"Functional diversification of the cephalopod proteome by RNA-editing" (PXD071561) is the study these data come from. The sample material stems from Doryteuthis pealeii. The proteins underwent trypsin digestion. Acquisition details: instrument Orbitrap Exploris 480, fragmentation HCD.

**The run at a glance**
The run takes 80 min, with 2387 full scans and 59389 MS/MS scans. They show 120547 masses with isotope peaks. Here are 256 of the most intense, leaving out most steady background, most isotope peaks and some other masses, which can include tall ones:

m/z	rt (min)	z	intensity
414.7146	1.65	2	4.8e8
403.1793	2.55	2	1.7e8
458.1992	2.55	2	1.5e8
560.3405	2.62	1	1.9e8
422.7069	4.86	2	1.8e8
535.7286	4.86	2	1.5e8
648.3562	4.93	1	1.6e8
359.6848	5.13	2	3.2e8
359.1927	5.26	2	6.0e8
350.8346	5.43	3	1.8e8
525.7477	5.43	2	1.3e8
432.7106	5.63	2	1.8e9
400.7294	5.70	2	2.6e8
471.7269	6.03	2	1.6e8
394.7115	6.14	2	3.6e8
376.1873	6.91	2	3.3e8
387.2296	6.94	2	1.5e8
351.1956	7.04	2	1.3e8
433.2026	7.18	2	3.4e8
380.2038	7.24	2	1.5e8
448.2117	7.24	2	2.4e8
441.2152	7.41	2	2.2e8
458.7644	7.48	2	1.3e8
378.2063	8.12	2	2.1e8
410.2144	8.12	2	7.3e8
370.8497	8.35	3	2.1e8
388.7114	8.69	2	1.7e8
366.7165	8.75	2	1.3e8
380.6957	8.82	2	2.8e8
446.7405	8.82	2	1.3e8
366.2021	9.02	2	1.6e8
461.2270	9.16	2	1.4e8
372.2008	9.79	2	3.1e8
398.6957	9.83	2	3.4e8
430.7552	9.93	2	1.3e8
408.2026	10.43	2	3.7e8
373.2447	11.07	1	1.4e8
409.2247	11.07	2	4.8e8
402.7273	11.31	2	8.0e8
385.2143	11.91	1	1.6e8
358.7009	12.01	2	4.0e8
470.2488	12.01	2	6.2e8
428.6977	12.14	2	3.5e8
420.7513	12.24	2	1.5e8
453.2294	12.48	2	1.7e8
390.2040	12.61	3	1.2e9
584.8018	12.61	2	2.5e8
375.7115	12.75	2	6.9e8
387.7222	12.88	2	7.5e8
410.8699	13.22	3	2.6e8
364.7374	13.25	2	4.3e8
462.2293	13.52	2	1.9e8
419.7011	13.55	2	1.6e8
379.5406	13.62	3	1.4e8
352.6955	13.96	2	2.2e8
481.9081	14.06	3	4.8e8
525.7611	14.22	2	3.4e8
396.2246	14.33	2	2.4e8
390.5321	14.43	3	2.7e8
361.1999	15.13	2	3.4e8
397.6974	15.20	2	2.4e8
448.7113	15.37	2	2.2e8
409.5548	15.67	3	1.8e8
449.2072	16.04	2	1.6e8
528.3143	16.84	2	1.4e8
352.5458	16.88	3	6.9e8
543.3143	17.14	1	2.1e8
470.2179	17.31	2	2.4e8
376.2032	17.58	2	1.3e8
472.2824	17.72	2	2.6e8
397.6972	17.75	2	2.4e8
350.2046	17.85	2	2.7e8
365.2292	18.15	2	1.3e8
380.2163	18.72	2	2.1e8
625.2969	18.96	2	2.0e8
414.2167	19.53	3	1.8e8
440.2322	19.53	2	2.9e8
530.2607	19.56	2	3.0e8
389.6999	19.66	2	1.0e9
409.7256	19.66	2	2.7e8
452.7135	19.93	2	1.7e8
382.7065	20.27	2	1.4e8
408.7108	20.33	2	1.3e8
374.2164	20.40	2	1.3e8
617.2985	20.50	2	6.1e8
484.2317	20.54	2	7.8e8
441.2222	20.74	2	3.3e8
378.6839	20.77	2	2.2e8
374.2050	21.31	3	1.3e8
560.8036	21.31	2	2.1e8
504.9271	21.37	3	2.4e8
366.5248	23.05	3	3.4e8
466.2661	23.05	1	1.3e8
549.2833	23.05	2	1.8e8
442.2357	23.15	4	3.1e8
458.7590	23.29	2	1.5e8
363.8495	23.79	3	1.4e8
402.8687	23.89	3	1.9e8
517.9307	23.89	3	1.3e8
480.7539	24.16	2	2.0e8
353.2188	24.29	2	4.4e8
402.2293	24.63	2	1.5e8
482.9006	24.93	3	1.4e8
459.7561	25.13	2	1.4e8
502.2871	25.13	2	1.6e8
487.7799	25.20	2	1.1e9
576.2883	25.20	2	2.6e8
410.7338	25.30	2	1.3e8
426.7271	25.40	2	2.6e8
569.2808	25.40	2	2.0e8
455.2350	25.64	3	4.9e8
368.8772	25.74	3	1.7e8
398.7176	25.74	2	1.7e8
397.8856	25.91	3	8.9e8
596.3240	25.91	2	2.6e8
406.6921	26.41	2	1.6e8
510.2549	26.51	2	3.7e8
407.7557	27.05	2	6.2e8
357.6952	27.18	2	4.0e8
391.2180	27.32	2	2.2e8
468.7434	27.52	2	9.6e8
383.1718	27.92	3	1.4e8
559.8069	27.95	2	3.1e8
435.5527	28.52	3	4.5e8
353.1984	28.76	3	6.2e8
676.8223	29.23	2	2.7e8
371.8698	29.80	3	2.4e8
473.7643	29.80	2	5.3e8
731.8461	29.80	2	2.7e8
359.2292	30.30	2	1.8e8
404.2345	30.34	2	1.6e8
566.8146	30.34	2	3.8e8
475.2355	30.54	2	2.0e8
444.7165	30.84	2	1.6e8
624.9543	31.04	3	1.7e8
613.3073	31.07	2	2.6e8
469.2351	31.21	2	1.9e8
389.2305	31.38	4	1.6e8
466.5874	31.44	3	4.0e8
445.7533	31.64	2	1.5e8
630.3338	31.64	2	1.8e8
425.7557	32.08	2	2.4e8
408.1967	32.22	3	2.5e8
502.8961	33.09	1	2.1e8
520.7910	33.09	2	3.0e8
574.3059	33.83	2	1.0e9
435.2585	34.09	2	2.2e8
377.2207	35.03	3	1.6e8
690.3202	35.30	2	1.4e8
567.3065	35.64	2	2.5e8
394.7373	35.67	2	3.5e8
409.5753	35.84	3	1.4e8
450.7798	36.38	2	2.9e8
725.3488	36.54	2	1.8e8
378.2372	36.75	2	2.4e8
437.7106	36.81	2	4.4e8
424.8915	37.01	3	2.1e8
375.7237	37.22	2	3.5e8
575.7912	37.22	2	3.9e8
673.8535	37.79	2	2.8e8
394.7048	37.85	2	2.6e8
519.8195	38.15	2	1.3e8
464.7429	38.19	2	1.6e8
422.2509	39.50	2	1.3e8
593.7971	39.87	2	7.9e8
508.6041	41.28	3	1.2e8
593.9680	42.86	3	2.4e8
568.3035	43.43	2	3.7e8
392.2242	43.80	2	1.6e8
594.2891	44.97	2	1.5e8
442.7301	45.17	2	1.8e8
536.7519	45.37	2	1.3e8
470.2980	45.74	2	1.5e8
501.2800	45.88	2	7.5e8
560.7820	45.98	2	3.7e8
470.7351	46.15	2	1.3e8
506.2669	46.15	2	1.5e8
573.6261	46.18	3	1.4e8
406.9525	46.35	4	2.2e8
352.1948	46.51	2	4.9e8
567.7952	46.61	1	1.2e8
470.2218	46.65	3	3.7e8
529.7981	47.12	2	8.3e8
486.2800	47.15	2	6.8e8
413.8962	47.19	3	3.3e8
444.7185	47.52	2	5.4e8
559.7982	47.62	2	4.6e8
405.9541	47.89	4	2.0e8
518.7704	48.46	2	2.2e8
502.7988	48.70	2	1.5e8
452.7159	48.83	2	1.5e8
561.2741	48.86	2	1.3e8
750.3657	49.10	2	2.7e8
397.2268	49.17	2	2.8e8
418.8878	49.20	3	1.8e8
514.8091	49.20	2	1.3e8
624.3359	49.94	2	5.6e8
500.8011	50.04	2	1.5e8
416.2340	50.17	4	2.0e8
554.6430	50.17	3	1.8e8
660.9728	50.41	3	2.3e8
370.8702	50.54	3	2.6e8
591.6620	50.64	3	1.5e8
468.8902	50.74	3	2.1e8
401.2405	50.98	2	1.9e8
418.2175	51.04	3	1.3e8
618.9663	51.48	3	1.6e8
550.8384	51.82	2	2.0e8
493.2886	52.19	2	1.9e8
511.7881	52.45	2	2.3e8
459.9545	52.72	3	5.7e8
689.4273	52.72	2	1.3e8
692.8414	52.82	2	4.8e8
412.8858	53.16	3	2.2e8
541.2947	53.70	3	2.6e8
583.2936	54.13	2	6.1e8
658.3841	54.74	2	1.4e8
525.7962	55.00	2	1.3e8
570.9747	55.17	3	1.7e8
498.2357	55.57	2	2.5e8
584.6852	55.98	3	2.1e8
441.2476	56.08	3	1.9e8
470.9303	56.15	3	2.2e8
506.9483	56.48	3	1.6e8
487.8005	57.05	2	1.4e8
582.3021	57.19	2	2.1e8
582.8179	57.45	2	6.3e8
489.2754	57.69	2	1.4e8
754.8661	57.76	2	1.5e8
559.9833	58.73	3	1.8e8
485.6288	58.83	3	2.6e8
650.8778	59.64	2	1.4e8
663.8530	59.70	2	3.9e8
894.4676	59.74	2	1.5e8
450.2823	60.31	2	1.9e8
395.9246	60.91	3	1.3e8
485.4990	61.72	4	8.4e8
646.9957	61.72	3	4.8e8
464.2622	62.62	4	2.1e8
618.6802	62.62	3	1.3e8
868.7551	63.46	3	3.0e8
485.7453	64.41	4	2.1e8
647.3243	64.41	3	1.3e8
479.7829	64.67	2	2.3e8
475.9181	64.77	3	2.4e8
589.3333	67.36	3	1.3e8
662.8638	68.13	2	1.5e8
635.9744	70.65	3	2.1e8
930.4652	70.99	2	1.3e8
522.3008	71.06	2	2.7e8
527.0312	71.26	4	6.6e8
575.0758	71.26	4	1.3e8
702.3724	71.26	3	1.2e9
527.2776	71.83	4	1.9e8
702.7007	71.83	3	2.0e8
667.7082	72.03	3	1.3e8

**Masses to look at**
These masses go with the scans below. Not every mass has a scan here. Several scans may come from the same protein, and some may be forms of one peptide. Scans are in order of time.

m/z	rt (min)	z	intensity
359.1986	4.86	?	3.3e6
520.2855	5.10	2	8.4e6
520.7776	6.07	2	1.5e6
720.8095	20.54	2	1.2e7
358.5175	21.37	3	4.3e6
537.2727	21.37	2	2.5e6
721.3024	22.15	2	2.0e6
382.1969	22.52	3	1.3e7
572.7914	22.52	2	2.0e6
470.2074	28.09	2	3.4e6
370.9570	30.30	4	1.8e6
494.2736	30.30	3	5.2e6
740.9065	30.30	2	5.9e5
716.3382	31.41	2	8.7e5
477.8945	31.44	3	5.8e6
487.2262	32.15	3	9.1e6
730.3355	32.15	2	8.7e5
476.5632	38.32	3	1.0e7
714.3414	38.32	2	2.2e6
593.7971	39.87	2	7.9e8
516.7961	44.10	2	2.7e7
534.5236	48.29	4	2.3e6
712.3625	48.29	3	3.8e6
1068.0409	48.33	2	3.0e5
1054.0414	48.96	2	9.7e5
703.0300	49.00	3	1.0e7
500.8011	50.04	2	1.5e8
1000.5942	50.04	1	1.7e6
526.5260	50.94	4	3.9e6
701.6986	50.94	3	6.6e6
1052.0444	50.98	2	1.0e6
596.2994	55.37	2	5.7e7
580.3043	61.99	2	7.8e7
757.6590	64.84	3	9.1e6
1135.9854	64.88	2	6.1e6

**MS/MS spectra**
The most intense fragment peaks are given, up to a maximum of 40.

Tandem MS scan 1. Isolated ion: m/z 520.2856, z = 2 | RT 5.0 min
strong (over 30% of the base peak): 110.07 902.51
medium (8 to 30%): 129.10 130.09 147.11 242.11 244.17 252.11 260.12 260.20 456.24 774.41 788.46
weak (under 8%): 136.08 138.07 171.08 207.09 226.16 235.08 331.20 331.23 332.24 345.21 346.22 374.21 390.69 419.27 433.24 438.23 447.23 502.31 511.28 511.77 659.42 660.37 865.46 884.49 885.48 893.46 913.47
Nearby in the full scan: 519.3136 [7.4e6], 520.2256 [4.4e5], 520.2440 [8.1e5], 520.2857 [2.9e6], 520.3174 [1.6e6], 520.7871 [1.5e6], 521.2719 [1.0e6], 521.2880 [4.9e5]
Ion assignments: 147.11: y1; 260.20: y2; 659.42: y6; 788.46: y7; 902.51: y8; 252.11: b2; 390.69: b7^2+; 893.46: b8; 447.23: b8^2+; 129.10: y1-18; 130.09: y1-17; 884.49: y8-18; 885.48: y8-17; 235.08: b2-17; 865.46: a8; 511.28: precursor-18^2+; 511.77: precursor-17^2+; 110.07: immonium H
Peptide call: HNEARATLK
Match confidence: firm, 99%
Protein: Calexcitin B (Q95P71, Doryteuthis pealeii)

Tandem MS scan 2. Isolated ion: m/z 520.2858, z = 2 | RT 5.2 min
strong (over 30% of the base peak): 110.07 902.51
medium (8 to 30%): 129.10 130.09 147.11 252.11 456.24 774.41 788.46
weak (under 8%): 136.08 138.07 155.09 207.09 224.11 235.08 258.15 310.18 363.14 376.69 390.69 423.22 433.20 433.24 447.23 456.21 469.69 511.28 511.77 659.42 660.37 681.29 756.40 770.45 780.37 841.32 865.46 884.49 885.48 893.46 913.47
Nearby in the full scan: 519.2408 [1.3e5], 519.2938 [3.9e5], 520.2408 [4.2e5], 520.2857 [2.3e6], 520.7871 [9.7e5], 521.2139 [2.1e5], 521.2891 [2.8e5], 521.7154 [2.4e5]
Same precursor as scan 1 and at about the same time. The peaks in common include scan 1's b2, b7^2+, b8, b8^2+, y1, y6, y7 and y8.
Ion assignments: 147.11: y1; 659.42: y6; 788.46: y7; 902.51: y8; 252.11: b2; 780.37: b7; 390.69: b7^2+; 893.46: b8; 447.23: b8^2+; 129.10: y1-18; 130.09: y1-17; 770.45: y7-18; 884.49: y8-18; 885.48: y8-17; 235.08: b2-17; 363.14: b3-18; 224.11: a2; 865.46: a8; 511.28: precursor-18^2+; 511.77: precursor-17^2+; 110.07: immonium H
Peptide call: HNEARATLK
Match confidence: firm, 99%
Protein: Calexcitin B (Q95P71, Doryteuthis pealeii)

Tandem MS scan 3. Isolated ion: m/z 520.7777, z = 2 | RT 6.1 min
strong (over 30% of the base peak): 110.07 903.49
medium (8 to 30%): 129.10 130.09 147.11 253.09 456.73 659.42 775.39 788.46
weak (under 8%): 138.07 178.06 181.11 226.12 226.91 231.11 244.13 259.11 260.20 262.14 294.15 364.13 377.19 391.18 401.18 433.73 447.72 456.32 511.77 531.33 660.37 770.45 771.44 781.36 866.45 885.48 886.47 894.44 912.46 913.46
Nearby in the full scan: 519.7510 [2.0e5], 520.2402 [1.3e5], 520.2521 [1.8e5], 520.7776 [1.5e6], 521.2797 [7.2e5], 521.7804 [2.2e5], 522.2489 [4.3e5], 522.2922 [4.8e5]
Compared with scan 2, the neutral mass is about 0.98 Da heavier. Shared peaks include scan 2's y1, y6 and y7. Moved by the same mass, divided by the ion's charge: scan 2's b2 to 253.09, b7 to 781.36, b7^2+ to 391.18, b8 to 894.44, b8^2+ to 447.72.
Ion assignments: 147.11: y1; 260.20: y2; 659.42: y6; 788.46: y7; 903.49: y8; 253.09: b2; 781.36: b7; 391.18: b7^2+; 894.44: b8; 447.72: b8^2+; 129.10: y1-18; 130.09: y1-17; 770.45: y7-18; 771.44: y7-17; 885.48: y8-18; 886.47: y8-17; 364.13: b3-18; 866.45: a8; 511.77: precursor-18^2+; 110.07: immonium H
Peptide call: HN(+0.98)EARATLK
Match confidence: firm, 99%
Protein: Calexcitin B (Q95P71, Doryteuthis pealeii)

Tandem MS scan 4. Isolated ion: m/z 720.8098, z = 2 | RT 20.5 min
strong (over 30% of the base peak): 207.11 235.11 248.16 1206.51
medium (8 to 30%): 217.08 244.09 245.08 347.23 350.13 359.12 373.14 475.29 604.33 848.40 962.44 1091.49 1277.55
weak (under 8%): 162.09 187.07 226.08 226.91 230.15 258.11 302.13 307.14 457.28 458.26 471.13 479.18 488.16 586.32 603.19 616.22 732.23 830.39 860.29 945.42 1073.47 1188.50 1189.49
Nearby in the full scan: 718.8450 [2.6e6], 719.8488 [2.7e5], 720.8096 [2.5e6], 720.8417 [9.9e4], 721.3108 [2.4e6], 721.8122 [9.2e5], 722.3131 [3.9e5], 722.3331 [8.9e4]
Ion assignments: 248.16: y2; 347.23: y3; 475.29: y4; 604.33: y5; 848.40: y7; 962.44: y8; 1091.49: y9; 1206.51: y10; 1277.55: y11; 235.11: b2; 350.13: b3; 479.18: b4; 230.15: y2-18; 457.28: y4-18; 458.26: y4-17; 586.32: y5-18; 830.39: y7-18; 945.42: y8-17; 1073.47: y9-18; 1188.50: y10-18; 1189.49: y10-17; 207.11: a2; 187.07: internal AD; 217.08: internal DE-28; 226.08: internal EN-18; 244.09: internal EN; 245.08: internal DE; 258.11: internal EQ; 359.12: internal DEN; 373.14: internal ENE; 488.16: internal DENE
Peptide call: YADENEDEQVTK
Match confidence: firm, 99%
Protein: Calexcitin B (Q95P71, Doryteuthis pealeii)

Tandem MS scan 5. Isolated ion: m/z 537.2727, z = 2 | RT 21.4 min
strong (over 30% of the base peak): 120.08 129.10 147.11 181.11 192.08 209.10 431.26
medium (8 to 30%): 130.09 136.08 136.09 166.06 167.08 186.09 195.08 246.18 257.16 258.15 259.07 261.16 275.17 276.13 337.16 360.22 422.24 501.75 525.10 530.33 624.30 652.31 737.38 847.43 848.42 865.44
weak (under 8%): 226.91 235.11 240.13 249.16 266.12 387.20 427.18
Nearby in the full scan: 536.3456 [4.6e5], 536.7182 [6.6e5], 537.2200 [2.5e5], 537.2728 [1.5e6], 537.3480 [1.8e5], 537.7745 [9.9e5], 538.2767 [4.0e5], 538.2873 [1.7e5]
Ion assignments: 147.11: y1; 275.17: y2; 422.24: y3; 624.30: y5; 737.38: y6; 865.44: y7; 501.75: y8^2+; 209.10: b2; 337.16: b3; 652.31: b6; 129.10: y1-18; 130.09: y1-17; 257.16: y2-18; 258.15: y2-17; 847.43: y7-18; 848.42: y7-17; 181.11: a2; 266.12: internal HQ; 276.13: internal FQ; 120.08: immonium F
Peptide call: AHQLSDFQK
Match confidence: firm, 99%
Protein: Calexcitin B (Q95P71, Doryteuthis pealeii)

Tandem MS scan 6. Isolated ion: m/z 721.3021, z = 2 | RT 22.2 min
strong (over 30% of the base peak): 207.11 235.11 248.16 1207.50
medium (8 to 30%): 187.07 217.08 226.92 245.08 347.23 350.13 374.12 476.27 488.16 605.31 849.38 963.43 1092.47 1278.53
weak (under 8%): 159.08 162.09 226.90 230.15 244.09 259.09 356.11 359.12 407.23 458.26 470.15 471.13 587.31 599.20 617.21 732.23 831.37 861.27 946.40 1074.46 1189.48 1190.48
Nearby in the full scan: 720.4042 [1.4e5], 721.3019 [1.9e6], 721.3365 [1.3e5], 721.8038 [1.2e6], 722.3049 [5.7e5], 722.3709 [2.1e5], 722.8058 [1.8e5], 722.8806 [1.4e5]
Relative to scan 4, this peptide measures about 0.98 Da heavier. Recurring here: scan 4's b2, b3, y2 and y3. Moved by the same mass: scan 4's y4 to 476.27, y5 to 605.31, y7 to 849.38, y8 to 963.43, y9 to 1092.47.
Ion assignments: 248.16: y2; 347.23: y3; 476.27: y4; 605.31: y5; 849.38: y7; 963.43: y8; 1092.47: y9; 1207.50: y10; 1278.53: y11; 235.11: b2; 350.13: b3; 230.15: y2-18; 458.26: y4-18; 587.31: y5-18; 831.37: y7-18; 946.40: y8-17; 1074.46: y9-18; 1189.48: y10-18; 1190.48: y10-17; 207.11: a2; 159.08: internal AD-28; 187.07: internal AD; 217.08: internal DE-28; 244.09: internal EN; 245.08: internal DE; 259.09: internal EQ(+0.98); 356.11: internal EDE-18; 359.12: internal DEN; 374.12: internal EDE; 488.16: internal DENE
Peptide call: YADENEDEQ(+0.98)VTK
Match confidence: firm, 99%
Protein: Calexcitin B (Q95P71, Doryteuthis pealeii)

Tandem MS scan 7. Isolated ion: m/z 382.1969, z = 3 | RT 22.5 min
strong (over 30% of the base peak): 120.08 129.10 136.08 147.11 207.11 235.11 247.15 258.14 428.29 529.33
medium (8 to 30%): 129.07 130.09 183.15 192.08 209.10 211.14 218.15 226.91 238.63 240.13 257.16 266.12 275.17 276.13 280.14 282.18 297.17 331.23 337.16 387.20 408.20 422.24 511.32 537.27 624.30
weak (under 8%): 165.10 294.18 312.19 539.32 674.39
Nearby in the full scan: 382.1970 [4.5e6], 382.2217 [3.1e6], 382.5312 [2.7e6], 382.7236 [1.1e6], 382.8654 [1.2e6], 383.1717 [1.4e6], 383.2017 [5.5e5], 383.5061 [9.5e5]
Relative to scan 5, this peptide measures about 71.04 Da heavier. Shared peaks include that scan's y1, y2, y3 and y5. Moved by the same mass: scan 5's b2 to 280.14 (b3 here), b3 to 408.20 (b4 here).
Ion assignments: 147.11: y1; 275.17: y2; 422.24: y3; 537.27: y4; 624.30: y5; 280.14: b3; 408.20: b4; 129.10: y1-18; 130.09: y1-17; 257.16: y2-18; 258.14: y2-17; 337.16: internal AHQ; 120.08: immonium F
Peptide call: AAHQLSDFQK
Match confidence: firm, 98%
Protein: Calexcitin B (Q95P71, Doryteuthis pealeii)

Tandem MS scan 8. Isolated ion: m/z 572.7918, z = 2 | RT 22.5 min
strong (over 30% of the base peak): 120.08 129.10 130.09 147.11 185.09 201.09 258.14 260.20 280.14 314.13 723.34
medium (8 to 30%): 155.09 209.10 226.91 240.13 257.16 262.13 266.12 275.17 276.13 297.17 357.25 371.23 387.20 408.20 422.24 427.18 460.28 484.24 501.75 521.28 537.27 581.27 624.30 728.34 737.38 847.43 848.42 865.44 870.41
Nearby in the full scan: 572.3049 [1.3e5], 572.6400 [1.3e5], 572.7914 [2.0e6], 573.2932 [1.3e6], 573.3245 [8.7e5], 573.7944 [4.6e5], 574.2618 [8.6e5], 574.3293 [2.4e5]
The same neutral mass as scan 7, at another charge and at about the same time. Shared peaks include scan 7's b3, b4, y1, y2, y3, y4 and y5.
Ion assignments: 147.11: y1; 275.17: y2; 422.24: y3; 537.27: y4; 624.30: y5; 737.38: y6; 865.44: y7; 501.75: y8^2+; 280.14: b3; 408.20: b4; 521.28: b5; 723.34: b7; 870.41: b8; 129.10: y1-18; 130.09: y1-17; 257.16: y2-18; 258.14: y2-17; 847.43: y7-18; 848.42: y7-17; 262.13: b3-18; 209.10: internal AH; 266.12: internal HQ; 276.13: internal FQ; 120.08: immonium F
Peptide call: AAHQLSDFQK
Match confidence: firm, 99%
Protein: Calexcitin B (Q95P71, Doryteuthis pealeii)

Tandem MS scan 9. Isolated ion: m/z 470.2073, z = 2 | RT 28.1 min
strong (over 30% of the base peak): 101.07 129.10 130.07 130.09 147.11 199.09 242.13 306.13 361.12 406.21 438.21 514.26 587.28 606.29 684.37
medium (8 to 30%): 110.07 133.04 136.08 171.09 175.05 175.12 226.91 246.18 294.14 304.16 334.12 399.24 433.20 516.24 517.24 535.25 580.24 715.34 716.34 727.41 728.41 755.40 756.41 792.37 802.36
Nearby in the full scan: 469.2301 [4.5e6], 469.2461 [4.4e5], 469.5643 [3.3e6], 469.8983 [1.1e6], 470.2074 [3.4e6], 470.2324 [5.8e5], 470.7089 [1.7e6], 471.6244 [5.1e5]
Ion assignments: 147.11: y1; 246.18: y2; 406.21: y3; 535.25: y4; 606.29: y5; 792.37: y6; 334.12: b2; 129.10: y1-18; 130.09: y1-17; 517.24: y4-18; 306.13: a2; 438.21: precursor-64^2+; 361.12: internal AEC(+57.02); 133.04: immonium C(cam)
Peptide call: M(+15.99)WAEC(+57.02)VK
Match confidence: firm, 99%
Protein: Calexcitin B (Q95P71, Doryteuthis pealeii)

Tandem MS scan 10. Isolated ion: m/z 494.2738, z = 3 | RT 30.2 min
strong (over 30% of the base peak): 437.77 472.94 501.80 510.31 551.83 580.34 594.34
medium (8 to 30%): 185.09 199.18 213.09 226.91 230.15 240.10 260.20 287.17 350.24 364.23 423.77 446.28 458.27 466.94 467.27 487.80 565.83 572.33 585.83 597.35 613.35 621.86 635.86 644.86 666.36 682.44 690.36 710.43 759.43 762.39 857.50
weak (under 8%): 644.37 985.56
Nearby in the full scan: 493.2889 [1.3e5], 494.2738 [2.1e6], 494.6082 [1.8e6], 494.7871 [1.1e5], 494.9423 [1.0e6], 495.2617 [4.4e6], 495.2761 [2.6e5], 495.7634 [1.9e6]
Ion assignments: 364.23: b6^2+; 437.77: b7^2+; 501.80: b8^2+; 565.83: b9^2+; 594.34: b10^2+; 230.15: y2-64; 287.17: y3-64; 690.36: y6-64; 510.31: b4-17; 597.35: b5-17; 710.43: b6-17; 857.50: b7-17; 985.56: b8-17; 585.83: b10-17^2+; 472.94: precursor-64^3+
Peptide call: TRRLSLFQQGM(+15.99)K
Match confidence: good, 90%
Protein: Sodium/potassium-transporting ATPase subunit alpha (A4LAB2, Doryteuthis pealeii)

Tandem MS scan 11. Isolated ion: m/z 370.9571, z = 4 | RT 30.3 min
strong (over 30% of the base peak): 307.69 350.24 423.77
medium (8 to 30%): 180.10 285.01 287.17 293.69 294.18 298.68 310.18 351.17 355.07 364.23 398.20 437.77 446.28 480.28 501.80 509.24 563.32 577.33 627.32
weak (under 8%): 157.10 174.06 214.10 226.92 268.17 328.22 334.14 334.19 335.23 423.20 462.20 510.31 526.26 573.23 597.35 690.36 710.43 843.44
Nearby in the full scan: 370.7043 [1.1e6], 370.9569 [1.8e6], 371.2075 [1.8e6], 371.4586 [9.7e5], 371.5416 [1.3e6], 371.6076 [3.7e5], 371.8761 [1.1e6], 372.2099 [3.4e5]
Same neutral mass as scan 10, at another charge and at about the same time. Shared peaks include scan 10's b6^2+, b7^2+ and b8^2+.
Ion assignments: 351.17: y3; 307.69: b5^2+; 364.23: b6^2+; 437.77: b7^2+; 501.80: b8^2+; 287.17: y3-64; 334.14: y3-17; 462.20: y4-17; 690.36: y6-64; 510.31: b4-17; 597.35: b5-17; 298.68: b5-18^2+; 710.43: b6-17
Peptide call: TRRLSLFQQGM(+15.99)K
Match confidence: good, 90%
Protein: Sodium/potassium-transporting ATPase subunit alpha (A4LAB2, Doryteuthis pealeii)

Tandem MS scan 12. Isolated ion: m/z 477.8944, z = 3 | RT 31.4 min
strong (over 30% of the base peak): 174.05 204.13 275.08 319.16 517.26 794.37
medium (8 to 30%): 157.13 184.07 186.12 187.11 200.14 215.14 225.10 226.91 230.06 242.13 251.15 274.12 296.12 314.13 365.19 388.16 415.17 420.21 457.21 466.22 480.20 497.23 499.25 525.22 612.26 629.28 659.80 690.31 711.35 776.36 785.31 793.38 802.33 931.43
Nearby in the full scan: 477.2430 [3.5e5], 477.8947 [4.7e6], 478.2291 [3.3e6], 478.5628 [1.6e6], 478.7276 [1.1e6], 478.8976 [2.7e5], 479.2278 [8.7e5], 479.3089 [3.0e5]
Ion assignments: 204.13: y2; 319.16: y3; 420.21: y4; 517.26: y5; 794.37: y7; 931.43: y8; 466.22: y8^2+; 659.80: y11^2+; 274.12: b2; 388.16: b3; 186.12: y2-18; 187.11: y2-17; 499.25: y5-18; 690.31: y6-17; 776.36: y7-18; 457.21: y8-18^2+; 225.10: internal HS; 251.15: internal LH; 275.08: internal C(+57.02)N; 296.12: internal PTD-18; 314.13: internal PTD; 365.19: internal NLH; 415.17: internal HSW(+3.99); 525.22: internal C(+57.02)NLH
Peptide call: IC(+57.02)NLHSW(+3.99)PTDGK
Match confidence: good, 90%
Protein: Calexcitin B (Q95P71, Doryteuthis pealeii)

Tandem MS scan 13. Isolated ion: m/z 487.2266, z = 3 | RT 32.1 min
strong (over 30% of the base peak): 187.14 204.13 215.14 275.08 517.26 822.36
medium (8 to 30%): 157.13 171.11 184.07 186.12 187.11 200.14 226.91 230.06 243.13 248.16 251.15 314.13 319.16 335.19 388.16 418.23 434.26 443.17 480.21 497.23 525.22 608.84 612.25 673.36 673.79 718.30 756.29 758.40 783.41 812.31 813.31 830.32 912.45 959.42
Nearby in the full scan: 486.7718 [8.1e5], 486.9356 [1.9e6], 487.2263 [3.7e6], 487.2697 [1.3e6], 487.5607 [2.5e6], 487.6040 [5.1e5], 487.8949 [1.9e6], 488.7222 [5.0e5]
Relative to scan 12, this peptide measures about 28.00 Da heavier. Recurring here: that scan's b3, y2, y3 and y5. Shifted by that mass, divided by the ion's charge: scan 12's y7 to 822.36, y8 to 959.42, y8^2+ to 480.21, y11^2+ to 673.79.
Ion assignments: 204.13: y2; 319.16: y3; 517.26: y5; 822.36: y7; 959.42: y8; 480.21: y8^2+; 673.79: y11^2+; 388.16: b3; 186.12: y2-18; 187.11: y2-17; 718.30: y6-17; 314.13: internal PTD; 443.17: internal HSW(+31.99); 525.22: internal C(+57.02)NLH
Peptide call: IC(+57.02)NLHSW(+31.99)PTDGK
Match confidence: good, 90%
Protein: Calexcitin B (Q95P71, Doryteuthis pealeii)

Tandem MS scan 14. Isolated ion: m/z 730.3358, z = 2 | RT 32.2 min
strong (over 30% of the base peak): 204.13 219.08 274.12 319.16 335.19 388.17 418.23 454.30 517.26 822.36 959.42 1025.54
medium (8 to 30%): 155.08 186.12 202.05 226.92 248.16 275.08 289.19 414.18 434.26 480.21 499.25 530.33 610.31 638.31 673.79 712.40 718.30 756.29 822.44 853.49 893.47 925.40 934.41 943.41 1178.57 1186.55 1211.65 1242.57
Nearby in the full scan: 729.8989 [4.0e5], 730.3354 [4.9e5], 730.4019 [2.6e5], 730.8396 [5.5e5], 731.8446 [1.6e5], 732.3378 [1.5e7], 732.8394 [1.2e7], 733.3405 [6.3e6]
The same neutral mass as scan 13, in a different charge state and at about the same time. Recurring here: that scan's b3, y2, y3, y5, y7, y8, y8^2+ and y11^2+.
Ion assignments: 204.13: y2; 319.16: y3; 517.26: y5; 822.36: y7; 959.42: y8; 480.21: y8^2+; 1186.55: y10; 673.79: y11^2+; 274.12: b2; 388.17: b3; 638.31: b5; 943.41: b7; 186.12: y2-18; 499.25: y5-18; 718.30: y6-17; 925.40: b7-18; 610.31: a5; 275.08: internal C(+57.02)N
Peptide call: IC(+57.02)NLHSW(+31.99)PTDGK
Match confidence: good, 90%
Protein: Calexcitin B (Q95P71, Doryteuthis pealeii)

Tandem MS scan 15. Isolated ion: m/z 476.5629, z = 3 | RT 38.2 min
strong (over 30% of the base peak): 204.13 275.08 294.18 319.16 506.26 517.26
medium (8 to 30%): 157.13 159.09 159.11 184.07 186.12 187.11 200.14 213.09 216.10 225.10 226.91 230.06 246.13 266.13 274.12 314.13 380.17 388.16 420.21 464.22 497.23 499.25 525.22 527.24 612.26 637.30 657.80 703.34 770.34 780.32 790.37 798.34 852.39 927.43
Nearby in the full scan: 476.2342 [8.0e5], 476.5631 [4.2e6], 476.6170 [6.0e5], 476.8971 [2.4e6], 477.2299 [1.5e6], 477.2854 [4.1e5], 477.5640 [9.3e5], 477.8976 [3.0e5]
Compared with scan 12, the neutral mass is about 3.99 Da lighter. Shared peaks include scan 12's b2, b3, y2, y3, y4 and y5. Moved by the same mass, divided by the ion's charge: that scan's y7 to 790.37, y8 to 927.43, y8^2+ to 464.22, y11^2+ to 657.80.
Ion assignments: 204.13: y2; 319.16: y3; 420.21: y4; 517.26: y5; 703.34: y6; 790.37: y7; 927.43: y8; 464.22: y8^2+; 657.80: y11^2+; 274.12: b2; 388.16: b3; 186.12: y2-18; 187.11: y2-17; 499.25: y5-18; 246.13: a2; 225.10: internal HS; 275.08: internal C(+57.02)N; 314.13: internal PTD; 525.22: internal C(+57.02)NLH; 159.09: immonium W
Peptide call: IC(+57.02)NLHSWPTDGK
Match confidence: firm, 99%
Protein: Calexcitin B (Q95P71, Doryteuthis pealeii)

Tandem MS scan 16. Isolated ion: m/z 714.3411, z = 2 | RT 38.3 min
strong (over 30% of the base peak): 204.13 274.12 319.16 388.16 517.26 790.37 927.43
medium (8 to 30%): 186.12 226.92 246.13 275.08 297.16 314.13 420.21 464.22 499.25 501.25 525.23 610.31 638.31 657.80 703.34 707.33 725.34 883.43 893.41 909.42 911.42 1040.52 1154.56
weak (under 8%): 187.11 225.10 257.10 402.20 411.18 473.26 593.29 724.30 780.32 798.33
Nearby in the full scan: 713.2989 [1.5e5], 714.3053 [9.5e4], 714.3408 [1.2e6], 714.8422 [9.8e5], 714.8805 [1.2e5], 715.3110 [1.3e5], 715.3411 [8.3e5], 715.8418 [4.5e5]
The same neutral mass as scan 15, in a different charge state and at about the same time. The peaks in common include that scan's y3, y4, y5, y6, y7, y8, y8^2+ and y11^2+.
Ion assignments: 204.13: y2; 319.16: y3; 420.21: y4; 517.26: y5; 703.34: y6; 790.37: y7; 927.43: y8; 464.22: y8^2+; 1040.52: y9; 1154.56: y10; 657.80: y11^2+; 274.12: b2; 388.16: b3; 501.25: b4; 638.31: b5; 725.34: b6; 911.42: b7; 186.12: y2-18; 187.11: y2-17; 402.20: y4-18; 499.25: y5-18; 909.42: y8-18; 707.33: b6-18; 893.41: b7-18; 246.13: a2; 473.26: a4; 610.31: a5; 883.43: a7; 225.10: internal HS; 275.08: internal C(+57.02)N; 314.13: internal PTD; 411.18: internal HSW; 525.23: internal C(+57.02)NLH
Peptide call: IC(+57.02)NLHSWPTDGK
Match confidence: firm, 99%
Protein: Calexcitin B (Q95P71, Doryteuthis pealeii)

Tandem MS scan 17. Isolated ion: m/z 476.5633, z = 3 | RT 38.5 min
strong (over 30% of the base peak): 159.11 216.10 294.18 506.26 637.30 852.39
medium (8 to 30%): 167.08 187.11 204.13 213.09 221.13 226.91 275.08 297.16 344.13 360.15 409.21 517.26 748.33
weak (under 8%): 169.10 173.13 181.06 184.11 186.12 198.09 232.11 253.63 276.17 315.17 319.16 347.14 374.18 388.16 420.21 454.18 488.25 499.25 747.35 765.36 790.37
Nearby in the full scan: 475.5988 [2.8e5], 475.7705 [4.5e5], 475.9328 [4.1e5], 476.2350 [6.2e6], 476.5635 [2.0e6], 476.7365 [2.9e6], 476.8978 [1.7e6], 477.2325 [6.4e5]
The same neutral mass as scan 16, at another charge and at about the same time. Recurring here: that scan's b3, y2, y3, y4, y5 and y7.
Ion assignments: 204.13: y2; 319.16: y3; 420.21: y4; 517.26: y5; 790.37: y7; 388.16: b3; 186.12: y2-18; 187.11: y2-17; 499.25: y5-18
Peptide call: IC(+57.02)NLHSWPTDGK
Match confidence: good, 90%
Protein: Calexcitin B (Q95P71, Doryteuthis pealeii)

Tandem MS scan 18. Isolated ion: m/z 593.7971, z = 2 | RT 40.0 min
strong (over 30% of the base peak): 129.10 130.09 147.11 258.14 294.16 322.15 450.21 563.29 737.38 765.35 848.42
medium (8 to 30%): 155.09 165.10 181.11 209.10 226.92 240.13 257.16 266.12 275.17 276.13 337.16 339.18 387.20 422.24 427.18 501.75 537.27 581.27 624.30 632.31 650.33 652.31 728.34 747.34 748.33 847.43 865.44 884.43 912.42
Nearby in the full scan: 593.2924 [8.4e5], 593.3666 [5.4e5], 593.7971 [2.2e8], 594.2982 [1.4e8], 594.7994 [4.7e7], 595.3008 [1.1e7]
Compared with scan 8, the neutral mass is about 42.01 Da heavier. Shared peaks include scan 8's y1, y2, y3, y4, y5, y6, y7 and y8^2+. Moved by the same mass: scan 8's b3 to 322.15, b4 to 450.21, b5 to 563.29, b7 to 765.35, b8 to 912.42.
Ion assignments: 147.11: y1; 275.17: y2; 422.24: y3; 537.27: y4; 624.30: y5; 737.38: y6; 865.44: y7; 501.75: y8^2+; 322.15: b3; 450.21: b4; 563.29: b5; 650.33: b6; 765.35: b7; 912.42: b8; 129.10: y1-18; 130.09: y1-17; 257.16: y2-18; 258.14: y2-17; 847.43: y7-18; 848.42: y7-17; 632.31: b6-18; 747.34: b7-18; 748.33: b7-17; 294.16: a3; 884.43: a8; 181.11: internal AH-28; 209.10: internal AH; 266.12: internal HQ; 276.13: internal FQ; 337.16: internal AHQ
Peptide call: (+42.01)-AAHQLSDFQK
Match confidence: firm, 99%
Protein: Calexcitin B (Q95P71, Doryteuthis pealeii)

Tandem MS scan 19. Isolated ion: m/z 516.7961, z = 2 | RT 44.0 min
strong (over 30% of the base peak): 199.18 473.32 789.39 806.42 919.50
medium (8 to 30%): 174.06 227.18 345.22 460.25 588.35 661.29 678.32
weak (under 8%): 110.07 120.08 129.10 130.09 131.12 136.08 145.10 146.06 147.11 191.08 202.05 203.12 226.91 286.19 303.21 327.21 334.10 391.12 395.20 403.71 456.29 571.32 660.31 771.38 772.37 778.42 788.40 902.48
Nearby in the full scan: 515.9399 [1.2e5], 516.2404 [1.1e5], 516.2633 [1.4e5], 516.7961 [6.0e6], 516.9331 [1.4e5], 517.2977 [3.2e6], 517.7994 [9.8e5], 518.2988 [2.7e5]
Ion assignments: 147.11: y1; 303.21: y2; 473.32: y4; 588.35: y5; 806.42: y6; 403.71: y6^2+; 919.50: y7; 460.25: y7^2+; 227.18: b2; 129.10: y1-18; 130.09: y1-17; 286.19: y2-17; 456.29: y4-17; 571.32: y5-17; 788.40: y6-18; 789.39: y6-17; 395.20: y6-17^2+; 902.48: y7-17; 199.18: a2; 327.21: internal GLR; 334.10: internal W(+31.99)D; 391.12: internal W(+31.99)DG
Peptide call: LIW(+31.99)DGLRK
Match confidence: good, 90%
Protein: Calexcitin B (Q95P71, Doryteuthis pealeii)

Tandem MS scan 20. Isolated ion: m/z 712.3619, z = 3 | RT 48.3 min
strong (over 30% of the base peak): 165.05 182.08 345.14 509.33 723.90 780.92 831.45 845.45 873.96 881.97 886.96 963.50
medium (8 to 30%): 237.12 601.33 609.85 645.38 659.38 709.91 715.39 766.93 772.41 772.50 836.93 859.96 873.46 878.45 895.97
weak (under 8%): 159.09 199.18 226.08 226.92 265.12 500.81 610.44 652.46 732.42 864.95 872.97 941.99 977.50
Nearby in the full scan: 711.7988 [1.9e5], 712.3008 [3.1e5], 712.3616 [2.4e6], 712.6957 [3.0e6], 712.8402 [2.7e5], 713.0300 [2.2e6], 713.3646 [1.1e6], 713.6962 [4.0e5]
Ion assignments: 182.08: y1; 345.14: y2; 652.46: b5; 500.81: b9^2+; 609.85: b10^2+; 659.38: b11^2+; 723.90: b12^2+; 780.92: b13^2+; 845.45: b14^2+; 895.97: b15^2+; 977.50: b16^2+; 772.50: b6-17; 601.33: b10-17^2+; 715.39: b12-17^2+; 772.41: b13-17^2+; 836.93: b14-17^2+; 886.96: b15-18^2+; 199.18: a2; 237.12: internal TY-28; 265.12: internal TY; 159.09: immonium W
Peptide call: LILRRHPGGW(+31.99)VENETYY
Match confidence: good, 90%
Protein: Sodium/potassium-transporting ATPase subunit alpha (A4LAB2, Doryteuthis pealeii)

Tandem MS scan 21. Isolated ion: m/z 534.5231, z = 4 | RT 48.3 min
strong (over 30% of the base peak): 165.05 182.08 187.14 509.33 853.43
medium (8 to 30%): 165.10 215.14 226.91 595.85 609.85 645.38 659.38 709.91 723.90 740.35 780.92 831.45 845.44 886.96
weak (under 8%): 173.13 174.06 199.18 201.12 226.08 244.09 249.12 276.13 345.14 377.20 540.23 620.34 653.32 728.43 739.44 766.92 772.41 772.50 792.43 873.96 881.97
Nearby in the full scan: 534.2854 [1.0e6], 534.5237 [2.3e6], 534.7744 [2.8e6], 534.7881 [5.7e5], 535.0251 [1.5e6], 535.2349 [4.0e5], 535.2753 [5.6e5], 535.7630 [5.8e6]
Ion assignments: 182.08: y1; 345.14: y2; 609.85: b10^2+; 659.38: b11^2+; 723.90: b12^2+; 780.92: b13^2+; 845.44: b14^2+; 772.50: b6-17; 772.41: b13-17^2+; 886.96: b15-18^2+; 199.18: a2
Peptide call: LILRRHPGGW(+31.99)VENETYY
Match confidence: speculative, 35%
Protein: Sodium/potassium-transporting ATPase subunit alpha (A4LAB2, Doryteuthis pealeii), if the peptide is right

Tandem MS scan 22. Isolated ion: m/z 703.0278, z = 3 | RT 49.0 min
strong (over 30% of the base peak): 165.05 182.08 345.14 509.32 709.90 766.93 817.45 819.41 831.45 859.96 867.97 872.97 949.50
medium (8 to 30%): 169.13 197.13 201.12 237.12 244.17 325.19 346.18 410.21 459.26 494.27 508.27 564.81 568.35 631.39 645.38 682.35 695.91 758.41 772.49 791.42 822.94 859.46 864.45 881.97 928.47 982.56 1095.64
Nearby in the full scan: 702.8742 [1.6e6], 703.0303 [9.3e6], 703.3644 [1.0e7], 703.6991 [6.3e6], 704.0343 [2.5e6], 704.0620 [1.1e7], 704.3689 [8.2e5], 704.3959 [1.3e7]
Ion assignments: 182.08: y1; 345.14: y2; 645.38: b11^2+; 709.90: b12^2+; 766.93: b13^2+; 831.45: b14^2+; 881.97: b15^2+; 772.49: b6-17; 758.41: b13-17^2+; 822.94: b14-17^2+; 872.97: b15-18^2+
Peptide call: LILRRHPGGW(+3.99)VENETYY
Match confidence: speculative, 35%
Protein: Sodium/potassium-transporting ATPase subunit alpha (A4LAB2, Doryteuthis pealeii), if the peptide is right

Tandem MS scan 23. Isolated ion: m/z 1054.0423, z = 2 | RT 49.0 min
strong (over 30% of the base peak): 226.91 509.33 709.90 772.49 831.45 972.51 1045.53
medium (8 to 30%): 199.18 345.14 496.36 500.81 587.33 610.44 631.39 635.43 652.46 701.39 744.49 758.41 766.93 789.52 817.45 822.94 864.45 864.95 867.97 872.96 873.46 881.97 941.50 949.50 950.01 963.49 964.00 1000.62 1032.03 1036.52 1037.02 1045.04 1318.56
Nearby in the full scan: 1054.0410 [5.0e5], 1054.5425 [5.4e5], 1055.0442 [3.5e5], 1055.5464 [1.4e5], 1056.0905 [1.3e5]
Against scan 20, the neutral mass is about 27.99 Da lighter. The peaks in common include that scan's b5, b9^2+ and y2. Shifted by that mass, divided by the ion's charge: scan 20's b12^2+ to 709.90, b13^2+ to 766.93, b14^2+ to 831.45, b15^2+ to 881.97, b16^2+ to 963.49.
Ion assignments: 345.14: y2; 1318.56: y11; 496.36: b4; 652.46: b5; 789.52: b6; 1000.62: b9; 500.81: b9^2+; 709.90: b12^2+; 766.93: b13^2+; 831.45: b14^2+; 881.97: b15^2+; 963.49: b16^2+; 635.43: b5-17; 772.49: b6-17; 587.33: b10-17^2+; 701.39: b12-17^2+; 758.41: b13-17^2+; 822.94: b14-17^2+; 872.96: b15-18^2+; 873.46: b15-17^2+; 199.18: a2; 1045.04: precursor-18^2+; 1045.53: precursor-17^2+; 964.00: b16^2+ 13C
Peptide call: LILRRHPGGW(+3.99)VENETYY
Match confidence: good, 85%
Protein: Sodium/potassium-transporting ATPase subunit alpha (A4LAB2, Doryteuthis pealeii)

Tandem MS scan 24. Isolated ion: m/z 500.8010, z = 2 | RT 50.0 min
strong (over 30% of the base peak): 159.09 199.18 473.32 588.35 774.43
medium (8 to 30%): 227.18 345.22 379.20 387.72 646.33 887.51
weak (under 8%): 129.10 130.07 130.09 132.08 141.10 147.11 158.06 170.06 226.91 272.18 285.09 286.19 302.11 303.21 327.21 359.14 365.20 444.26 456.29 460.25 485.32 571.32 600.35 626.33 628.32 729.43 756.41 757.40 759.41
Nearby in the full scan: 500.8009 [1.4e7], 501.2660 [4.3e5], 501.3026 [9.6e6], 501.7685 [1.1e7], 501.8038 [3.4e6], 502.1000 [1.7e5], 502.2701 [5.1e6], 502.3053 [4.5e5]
Relative to scan 19, this peptide measures about 31.99 Da lighter. Recurring here: scan 19's b2, y1, y2, y4 and y5. Shifted by that mass, divided by the ion's charge: scan 19's y6 to 774.43, y6^2+ to 387.72, y7 to 887.51, y7^2+ to 444.26.
Ion assignments: 147.11: y1; 303.21: y2; 473.32: y4; 588.35: y5; 774.43: y6; 387.72: y6^2+; 887.51: y7; 444.26: y7^2+; 227.18: b2; 129.10: y1-18; 130.09: y1-17; 286.19: y2-17; 456.29: y4-17; 571.32: y5-17; 756.41: y6-18; 757.40: y6-17; 379.20: y6-17^2+; 199.18: a2; 302.11: internal WD; 327.21: internal GLR; 359.14: internal WDG; 159.09: immonium W
Peptide call: LIWDGLRK
Match confidence: firm, 99%
Protein: Calexcitin B (Q95P71, Doryteuthis pealeii)

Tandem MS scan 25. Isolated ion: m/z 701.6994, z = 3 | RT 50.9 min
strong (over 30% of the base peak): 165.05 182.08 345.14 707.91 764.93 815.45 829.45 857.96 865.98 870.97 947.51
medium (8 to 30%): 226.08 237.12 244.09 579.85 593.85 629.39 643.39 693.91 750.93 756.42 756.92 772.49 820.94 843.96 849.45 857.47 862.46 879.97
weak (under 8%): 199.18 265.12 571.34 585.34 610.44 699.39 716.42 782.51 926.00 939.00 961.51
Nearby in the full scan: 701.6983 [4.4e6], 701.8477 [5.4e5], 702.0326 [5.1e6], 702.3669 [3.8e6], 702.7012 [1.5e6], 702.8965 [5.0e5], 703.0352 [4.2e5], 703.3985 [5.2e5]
Relative to scan 23, this peptide measures about 3.99 Da lighter. Shared peaks include that scan's y2. Shifted by that mass, divided by the ion's charge: scan 23's b12^2+ to 707.91, b13^2+ to 764.93, b14^2+ to 829.45, b15^2+ to 879.97, b16^2+ to 961.51.
Ion assignments: 182.08: y1; 345.14: y2; 593.85: b10^2+; 643.39: b11^2+; 707.91: b12^2+; 764.93: b13^2+; 829.45: b14^2+; 879.97: b15^2+; 961.51: b16^2+; 772.49: b6-17; 585.34: b10-17^2+; 699.39: b12-17^2+; 756.42: b13-17^2+; 820.94: b14-17^2+; 870.97: b15-18^2+; 199.18: a2; 226.08: internal EN-18; 237.12: internal TY-28; 244.09: internal EN; 265.12: internal TY; 756.92: b13-17^2+ 13C
Peptide call: LILRRHPGGWVENETYY
Match confidence: good, 90%
Protein: Sodium/potassium-transporting ATPase subunit alpha (A4LAB2, Doryteuthis pealeii)

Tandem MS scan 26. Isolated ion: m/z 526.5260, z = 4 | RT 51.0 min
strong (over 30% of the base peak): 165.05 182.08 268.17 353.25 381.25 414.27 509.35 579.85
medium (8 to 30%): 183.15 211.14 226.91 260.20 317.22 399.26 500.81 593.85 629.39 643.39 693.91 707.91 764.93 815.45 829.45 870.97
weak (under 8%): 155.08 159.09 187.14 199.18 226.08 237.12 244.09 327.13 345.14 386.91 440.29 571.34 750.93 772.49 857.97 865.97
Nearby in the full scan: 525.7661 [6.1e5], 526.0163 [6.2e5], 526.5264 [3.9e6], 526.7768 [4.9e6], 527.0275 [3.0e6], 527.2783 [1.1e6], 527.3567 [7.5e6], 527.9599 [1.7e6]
The same neutral mass as scan 25, in a different charge state and at about the same time. The peaks in common include scan 25's b10^2+, b11^2+, b12^2+, b13^2+, b14^2+, y1 and y2.
Ion assignments: 182.08: y1; 345.14: y2; 500.81: b9^2+; 593.85: b10^2+; 643.39: b11^2+; 707.91: b12^2+; 764.93: b13^2+; 829.45: b14^2+; 772.49: b6-17; 870.97: b15-18^2+; 199.18: a2; 159.09: immonium W
Peptide call: LILRRHPGGWVENETYY
Match confidence: firm, 99%
Protein: Sodium/potassium-transporting ATPase subunit alpha (A4LAB2, Doryteuthis pealeii)

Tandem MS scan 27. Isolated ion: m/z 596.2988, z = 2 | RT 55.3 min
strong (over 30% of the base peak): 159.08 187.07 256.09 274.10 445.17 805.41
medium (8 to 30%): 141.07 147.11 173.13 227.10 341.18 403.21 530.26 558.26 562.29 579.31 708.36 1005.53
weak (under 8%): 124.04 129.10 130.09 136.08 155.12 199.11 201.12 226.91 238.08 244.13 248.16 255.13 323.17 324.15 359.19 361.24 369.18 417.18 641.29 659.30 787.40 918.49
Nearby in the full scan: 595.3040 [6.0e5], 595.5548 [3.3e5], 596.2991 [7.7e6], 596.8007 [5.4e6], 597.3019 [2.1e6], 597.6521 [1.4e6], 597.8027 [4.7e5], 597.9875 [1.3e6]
Ion assignments: 147.11: y1; 248.16: y2; 361.24: y3; 579.31: y4; 708.36: y5; 805.41: y6; 403.21: y6^2+; 918.49: y7; 1005.53: y8; 187.07: b2; 274.10: b3; 129.10: y1-18; 130.09: y1-17; 562.29: y4-17; 787.40: y6-18; 256.09: b3-18; 369.18: b4-18; 159.08: a2; 173.13: internal SL-28; 199.11: internal PE-28; 201.12: internal SL; 227.10: internal PE; 445.17: internal PEW(+31.99); 558.26: internal LPEW(+31.99); 659.30: internal PEW(+31.99)LT
Peptide call: GESLPEW(+31.99)LTK
Match confidence: good, 90%
Protein: Calexcitin B (Q95P71, Doryteuthis pealeii)

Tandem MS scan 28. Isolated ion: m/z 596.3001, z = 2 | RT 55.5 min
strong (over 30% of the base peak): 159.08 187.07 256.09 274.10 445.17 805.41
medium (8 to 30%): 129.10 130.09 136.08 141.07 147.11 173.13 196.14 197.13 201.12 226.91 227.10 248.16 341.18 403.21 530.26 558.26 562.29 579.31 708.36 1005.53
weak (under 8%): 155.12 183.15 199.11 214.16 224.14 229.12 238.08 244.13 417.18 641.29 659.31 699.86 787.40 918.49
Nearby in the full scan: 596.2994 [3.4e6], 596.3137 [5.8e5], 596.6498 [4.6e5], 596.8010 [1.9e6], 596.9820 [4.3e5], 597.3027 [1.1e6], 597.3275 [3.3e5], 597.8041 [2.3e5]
Same precursor as scan 27 and at about the same time. Recurring here: scan 27's y1, y2, y4, y5, y6, y6^2+, y7 and y8.
Ion assignments: 147.11: y1; 248.16: y2; 579.31: y4; 708.36: y5; 805.41: y6; 403.21: y6^2+; 918.49: y7; 1005.53: y8; 187.07: b2; 274.10: b3; 129.10: y1-18; 130.09: y1-17; 562.29: y4-17; 787.40: y6-18; 256.09: b3-18; 159.08: a2; 173.13: internal SL-28; 199.11: internal PE-28; 201.12: internal SL; 227.10: internal PE; 445.17: internal PEW(+31.99); 558.26: internal LPEW(+31.99); 659.31: internal PEW(+31.99)LT
Peptide call: GESLPEW(+31.99)LTK
Match confidence: good, 90%
Protein: Calexcitin B (Q95P71, Doryteuthis pealeii)

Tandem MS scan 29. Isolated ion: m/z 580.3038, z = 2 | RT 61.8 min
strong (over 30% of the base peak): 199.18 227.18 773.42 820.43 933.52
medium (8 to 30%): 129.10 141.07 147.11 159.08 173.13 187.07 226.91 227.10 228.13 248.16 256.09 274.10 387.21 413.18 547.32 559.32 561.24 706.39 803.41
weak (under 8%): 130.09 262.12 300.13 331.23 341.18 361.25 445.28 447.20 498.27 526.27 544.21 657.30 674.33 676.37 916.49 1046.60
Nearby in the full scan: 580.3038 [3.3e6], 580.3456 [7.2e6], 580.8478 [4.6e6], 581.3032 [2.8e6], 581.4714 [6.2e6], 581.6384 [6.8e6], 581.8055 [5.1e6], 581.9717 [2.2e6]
Relative to scan 27, the neutral mass is about 31.99 Da lighter. Recurring here: scan 27's b2, b3, y1, y2 and y3. Moved by the same mass, divided by the ion's charge: that scan's y4 to 547.32, y5 to 676.37, y6 to 773.42, y6^2+ to 387.21.
Ion assignments: 147.11: y1; 248.16: y2; 361.25: y3; 547.32: y4; 676.37: y5; 773.42: y6; 387.21: y6^2+; 187.07: b2; 274.10: b3; 129.10: y1-18; 130.09: y1-17; 256.09: b3-18; 159.08: a2; 413.18: internal PEW; 526.27: internal LPEW
Peptide call: GESLPEWLTK
Match confidence: firm, 99%
Protein: Calexcitin B (Q95P71, Doryteuthis pealeii)

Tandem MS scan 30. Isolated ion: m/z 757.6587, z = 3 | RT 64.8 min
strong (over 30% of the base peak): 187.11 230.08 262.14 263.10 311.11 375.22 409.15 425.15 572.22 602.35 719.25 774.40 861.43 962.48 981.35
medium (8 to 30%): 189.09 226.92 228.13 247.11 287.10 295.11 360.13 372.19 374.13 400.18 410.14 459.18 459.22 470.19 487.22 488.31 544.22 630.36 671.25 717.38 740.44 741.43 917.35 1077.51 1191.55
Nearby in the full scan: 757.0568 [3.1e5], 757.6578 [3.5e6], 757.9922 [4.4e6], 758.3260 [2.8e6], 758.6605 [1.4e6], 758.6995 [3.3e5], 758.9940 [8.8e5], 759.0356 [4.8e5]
Ion assignments: 262.14: y2; 375.22: y3; 488.31: y4; 602.35: y5; 717.38: y6; 774.40: y7; 861.43: y8; 962.48: y9; 1077.51: y10; 1191.55: y11; 311.11: b2; 425.15: b3; 572.22: b4; 719.25: b5; 981.35: b7; 247.11: b2-64; 917.35: b7-64; 544.22: a4; 189.09: internal TS; 228.13: internal NI; 263.10: internal FD; 287.10: internal GDN; 295.11: internal FM(+15.99); 374.13: internal SGDN; 400.18: internal GDNI; 409.15: internal M(+15.99)NF; 410.14: internal M(+15.99)FD
Peptide call: YM(+15.99)NFM(+15.99)FDVNDTSGDNIIDK
Match confidence: firm, 99%
Protein: Calexcitin B (Q95P71, Doryteuthis pealeii)

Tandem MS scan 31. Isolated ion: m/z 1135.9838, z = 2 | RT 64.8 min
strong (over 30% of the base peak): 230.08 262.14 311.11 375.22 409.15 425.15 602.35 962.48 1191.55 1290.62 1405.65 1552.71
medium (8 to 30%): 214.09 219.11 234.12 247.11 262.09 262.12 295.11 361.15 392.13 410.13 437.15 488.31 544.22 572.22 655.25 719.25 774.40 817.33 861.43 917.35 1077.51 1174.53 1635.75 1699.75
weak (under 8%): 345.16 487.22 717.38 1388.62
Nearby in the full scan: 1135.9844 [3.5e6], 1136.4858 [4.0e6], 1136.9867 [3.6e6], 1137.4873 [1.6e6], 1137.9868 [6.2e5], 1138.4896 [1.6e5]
Same neutral mass as scan 30, at another charge and at about the same time. The peaks in common include that scan's y4, y5, y6, y7, y8, y9, y10 and y11.
Ion assignments: 262.14: y2; 375.22: y3; 488.31: y4; 602.35: y5; 717.38: y6; 774.40: y7; 861.43: y8; 962.48: y9; 1077.51: y10; 1191.55: y11; 1290.62: y12; 1405.65: y13; 1552.71: y14; 1699.75: y15; 311.11: b2; 425.15: b3; 572.22: b4; 719.25: b5; 1174.53: y11-17; 1388.62: y13-17; 1635.75: y15-64; 247.11: b2-64; 361.15: b3-64; 655.25: b5-64; 917.35: b7-64; 544.22: a4; 234.12: internal NF-28; 262.09: internal M(+15.99)N; 262.12: internal NF; 295.11: internal FM(+15.99); 409.15: internal M(+15.99)NF
Peptide call: YM(+15.99)NFM(+15.99)FDVNDTSGDNIIDK
Match confidence: firm, 99%
Protein: Calexcitin B (Q95P71, Doryteuthis pealeii)

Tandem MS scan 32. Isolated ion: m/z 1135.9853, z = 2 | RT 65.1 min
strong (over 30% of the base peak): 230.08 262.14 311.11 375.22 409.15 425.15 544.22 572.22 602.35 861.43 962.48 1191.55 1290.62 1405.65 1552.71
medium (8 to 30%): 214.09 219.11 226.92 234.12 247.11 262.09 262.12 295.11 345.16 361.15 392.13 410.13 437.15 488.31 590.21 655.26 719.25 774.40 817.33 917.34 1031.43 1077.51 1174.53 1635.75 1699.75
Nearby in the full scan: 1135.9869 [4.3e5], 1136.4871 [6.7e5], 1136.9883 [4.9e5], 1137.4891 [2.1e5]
The same neutral mass as scan 30, in a different charge state and at about the same time. Shared peaks include that scan's y3, y4, y5, y7, y8, y9, y10 and y11.
Ion assignments: 262.14: y2; 375.22: y3; 488.31: y4; 602.35: y5; 774.40: y7; 861.43: y8; 962.48: y9; 1077.51: y10; 1191.55: y11; 1290.62: y12; 1405.65: y13; 1552.71: y14; 1699.75: y15; 311.11: b2; 425.15: b3; 572.22: b4; 719.25: b5; 1174.53: y11-17; 1635.75: y15-64; 247.11: b2-64; 361.15: b3-64; 655.26: b5-64; 544.22: a4; 234.12: internal NF-28; 262.09: internal M(+15.99)N; 262.12: internal NF; 295.11: internal FM(+15.99); 409.15: internal M(+15.99)NF
Peptide call: YM(+15.99)NFM(+15.99)FDVNDTSGDNIIDK
Match confidence: firm, 99%
Protein: Calexcitin B (Q95P71, Doryteuthis pealeii)

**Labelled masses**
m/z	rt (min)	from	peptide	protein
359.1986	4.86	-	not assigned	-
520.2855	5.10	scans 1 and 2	HNEARATLK	Calexcitin B (Q95P71)
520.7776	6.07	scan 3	HN(+0.98)EARATLK	Calexcitin B (Q95P71)
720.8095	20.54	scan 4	YADENEDEQVTK	Calexcitin B (Q95P71)
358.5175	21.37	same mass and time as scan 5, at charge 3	AHQLSDFQK	Calexcitin B (Q95P71)
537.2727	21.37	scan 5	AHQLSDFQK	Calexcitin B (Q95P71)
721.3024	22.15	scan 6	YADENEDEQ(+0.98)VTK	Calexcitin B (Q95P71)
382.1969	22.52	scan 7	AAHQLSDFQK	Calexcitin B (Q95P71)
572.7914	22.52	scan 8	AAHQLSDFQK	Calexcitin B (Q95P71)
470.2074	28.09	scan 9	M(+15.99)WAEC(+57.02)VK	Calexcitin B (Q95P71)
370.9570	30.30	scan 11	TRRLSLFQQGM(+15.99)K	Sodium/potassium-transporting ATPase subunit alpha (A4LAB2)
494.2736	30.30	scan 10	TRRLSLFQQGM(+15.99)K	Sodium/potassium-transporting ATPase subunit alpha (A4LAB2)
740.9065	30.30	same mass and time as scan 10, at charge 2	TRRLSLFQQGM(+15.99)K	Sodium/potassium-transporting ATPase subunit alpha (A4LAB2)
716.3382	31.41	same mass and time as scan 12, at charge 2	IC(+57.02)NLHSW(+3.99)PTDGK	Calexcitin B (Q95P71)
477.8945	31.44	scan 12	IC(+57.02)NLHSW(+3.99)PTDGK	Calexcitin B (Q95P71)
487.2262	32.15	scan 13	IC(+57.02)NLHSW(+31.99)PTDGK	Calexcitin B (Q95P71)
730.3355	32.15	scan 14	IC(+57.02)NLHSW(+31.99)PTDGK	Calexcitin B (Q95P71)
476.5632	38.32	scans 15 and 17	IC(+57.02)NLHSWPTDGK	Calexcitin B (Q95P71)
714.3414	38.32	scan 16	IC(+57.02)NLHSWPTDGK	Calexcitin B (Q95P71)
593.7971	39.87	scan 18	(+42.01)-AAHQLSDFQK	Calexcitin B (Q95P71)
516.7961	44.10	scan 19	LIW(+31.99)DGLRK	Calexcitin B (Q95P71)
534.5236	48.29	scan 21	LILRRHPGGW(+31.99)VENETYY (only a guess)	Sodium/potassium-transporting ATPase subunit alpha (A4LAB2), if the peptide is right
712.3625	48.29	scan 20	LILRRHPGGW(+31.99)VENETYY	Sodium/potassium-transporting ATPase subunit alpha (A4LAB2)
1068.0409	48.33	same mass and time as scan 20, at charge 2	LILRRHPGGW(+31.99)VENETYY	Sodium/potassium-transporting ATPase subunit alpha (A4LAB2)
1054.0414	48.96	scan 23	LILRRHPGGW(+3.99)VENETYY	Sodium/potassium-transporting ATPase subunit alpha (A4LAB2)
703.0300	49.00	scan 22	LILRRHPGGW(+3.99)VENETYY (only a guess)	Sodium/potassium-transporting ATPase subunit alpha (A4LAB2), if the peptide is right
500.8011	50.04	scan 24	LIWDGLRK	Calexcitin B (Q95P71)
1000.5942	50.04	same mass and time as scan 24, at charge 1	LIWDGLRK	Calexcitin B (Q95P71)
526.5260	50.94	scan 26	LILRRHPGGWVENETYY	Sodium/potassium-transporting ATPase subunit alpha (A4LAB2)
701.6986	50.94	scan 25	LILRRHPGGWVENETYY	Sodium/potassium-transporting ATPase subunit alpha (A4LAB2)
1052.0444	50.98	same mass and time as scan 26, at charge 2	LILRRHPGGWVENETYY	Sodium/potassium-transporting ATPase subunit alpha (A4LAB2)
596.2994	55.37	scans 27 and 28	GESLPEW(+31.99)LTK	Calexcitin B (Q95P71)
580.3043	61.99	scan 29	GESLPEWLTK	Calexcitin B (Q95P71)
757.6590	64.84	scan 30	YM(+15.99)NFM(+15.99)FDVNDTSGDNIIDK	Calexcitin B (Q95P71)
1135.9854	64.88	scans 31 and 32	YM(+15.99)NFM(+15.99)FDVNDTSGDNIIDK	Calexcitin B (Q95P71)

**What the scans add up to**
- Scans 1, 2, 3, 4, 5, 6, 7, 8, 9, 12, 13, 14, 15, 16, 17, 18, 19, 24, 27, 28, 29, 30, 31 and 32: 9 peptides of Calexcitin B (Q95P71, Doryteuthis pealeii). These scans cover residues 2-11, 42-53, 55-83, 89-95 and 100-128 of its 191 residues.
- Scans 10, 11, 20, 23, 25 and 26: 2 peptides of Sodium/potassium-transporting ATPase subunit alpha (A4LAB2, Doryteuthis pealeii). These scans cover residues 944-955 and 1012-1028 of its 1028 residues. Scans 21 and 22 may belong here too.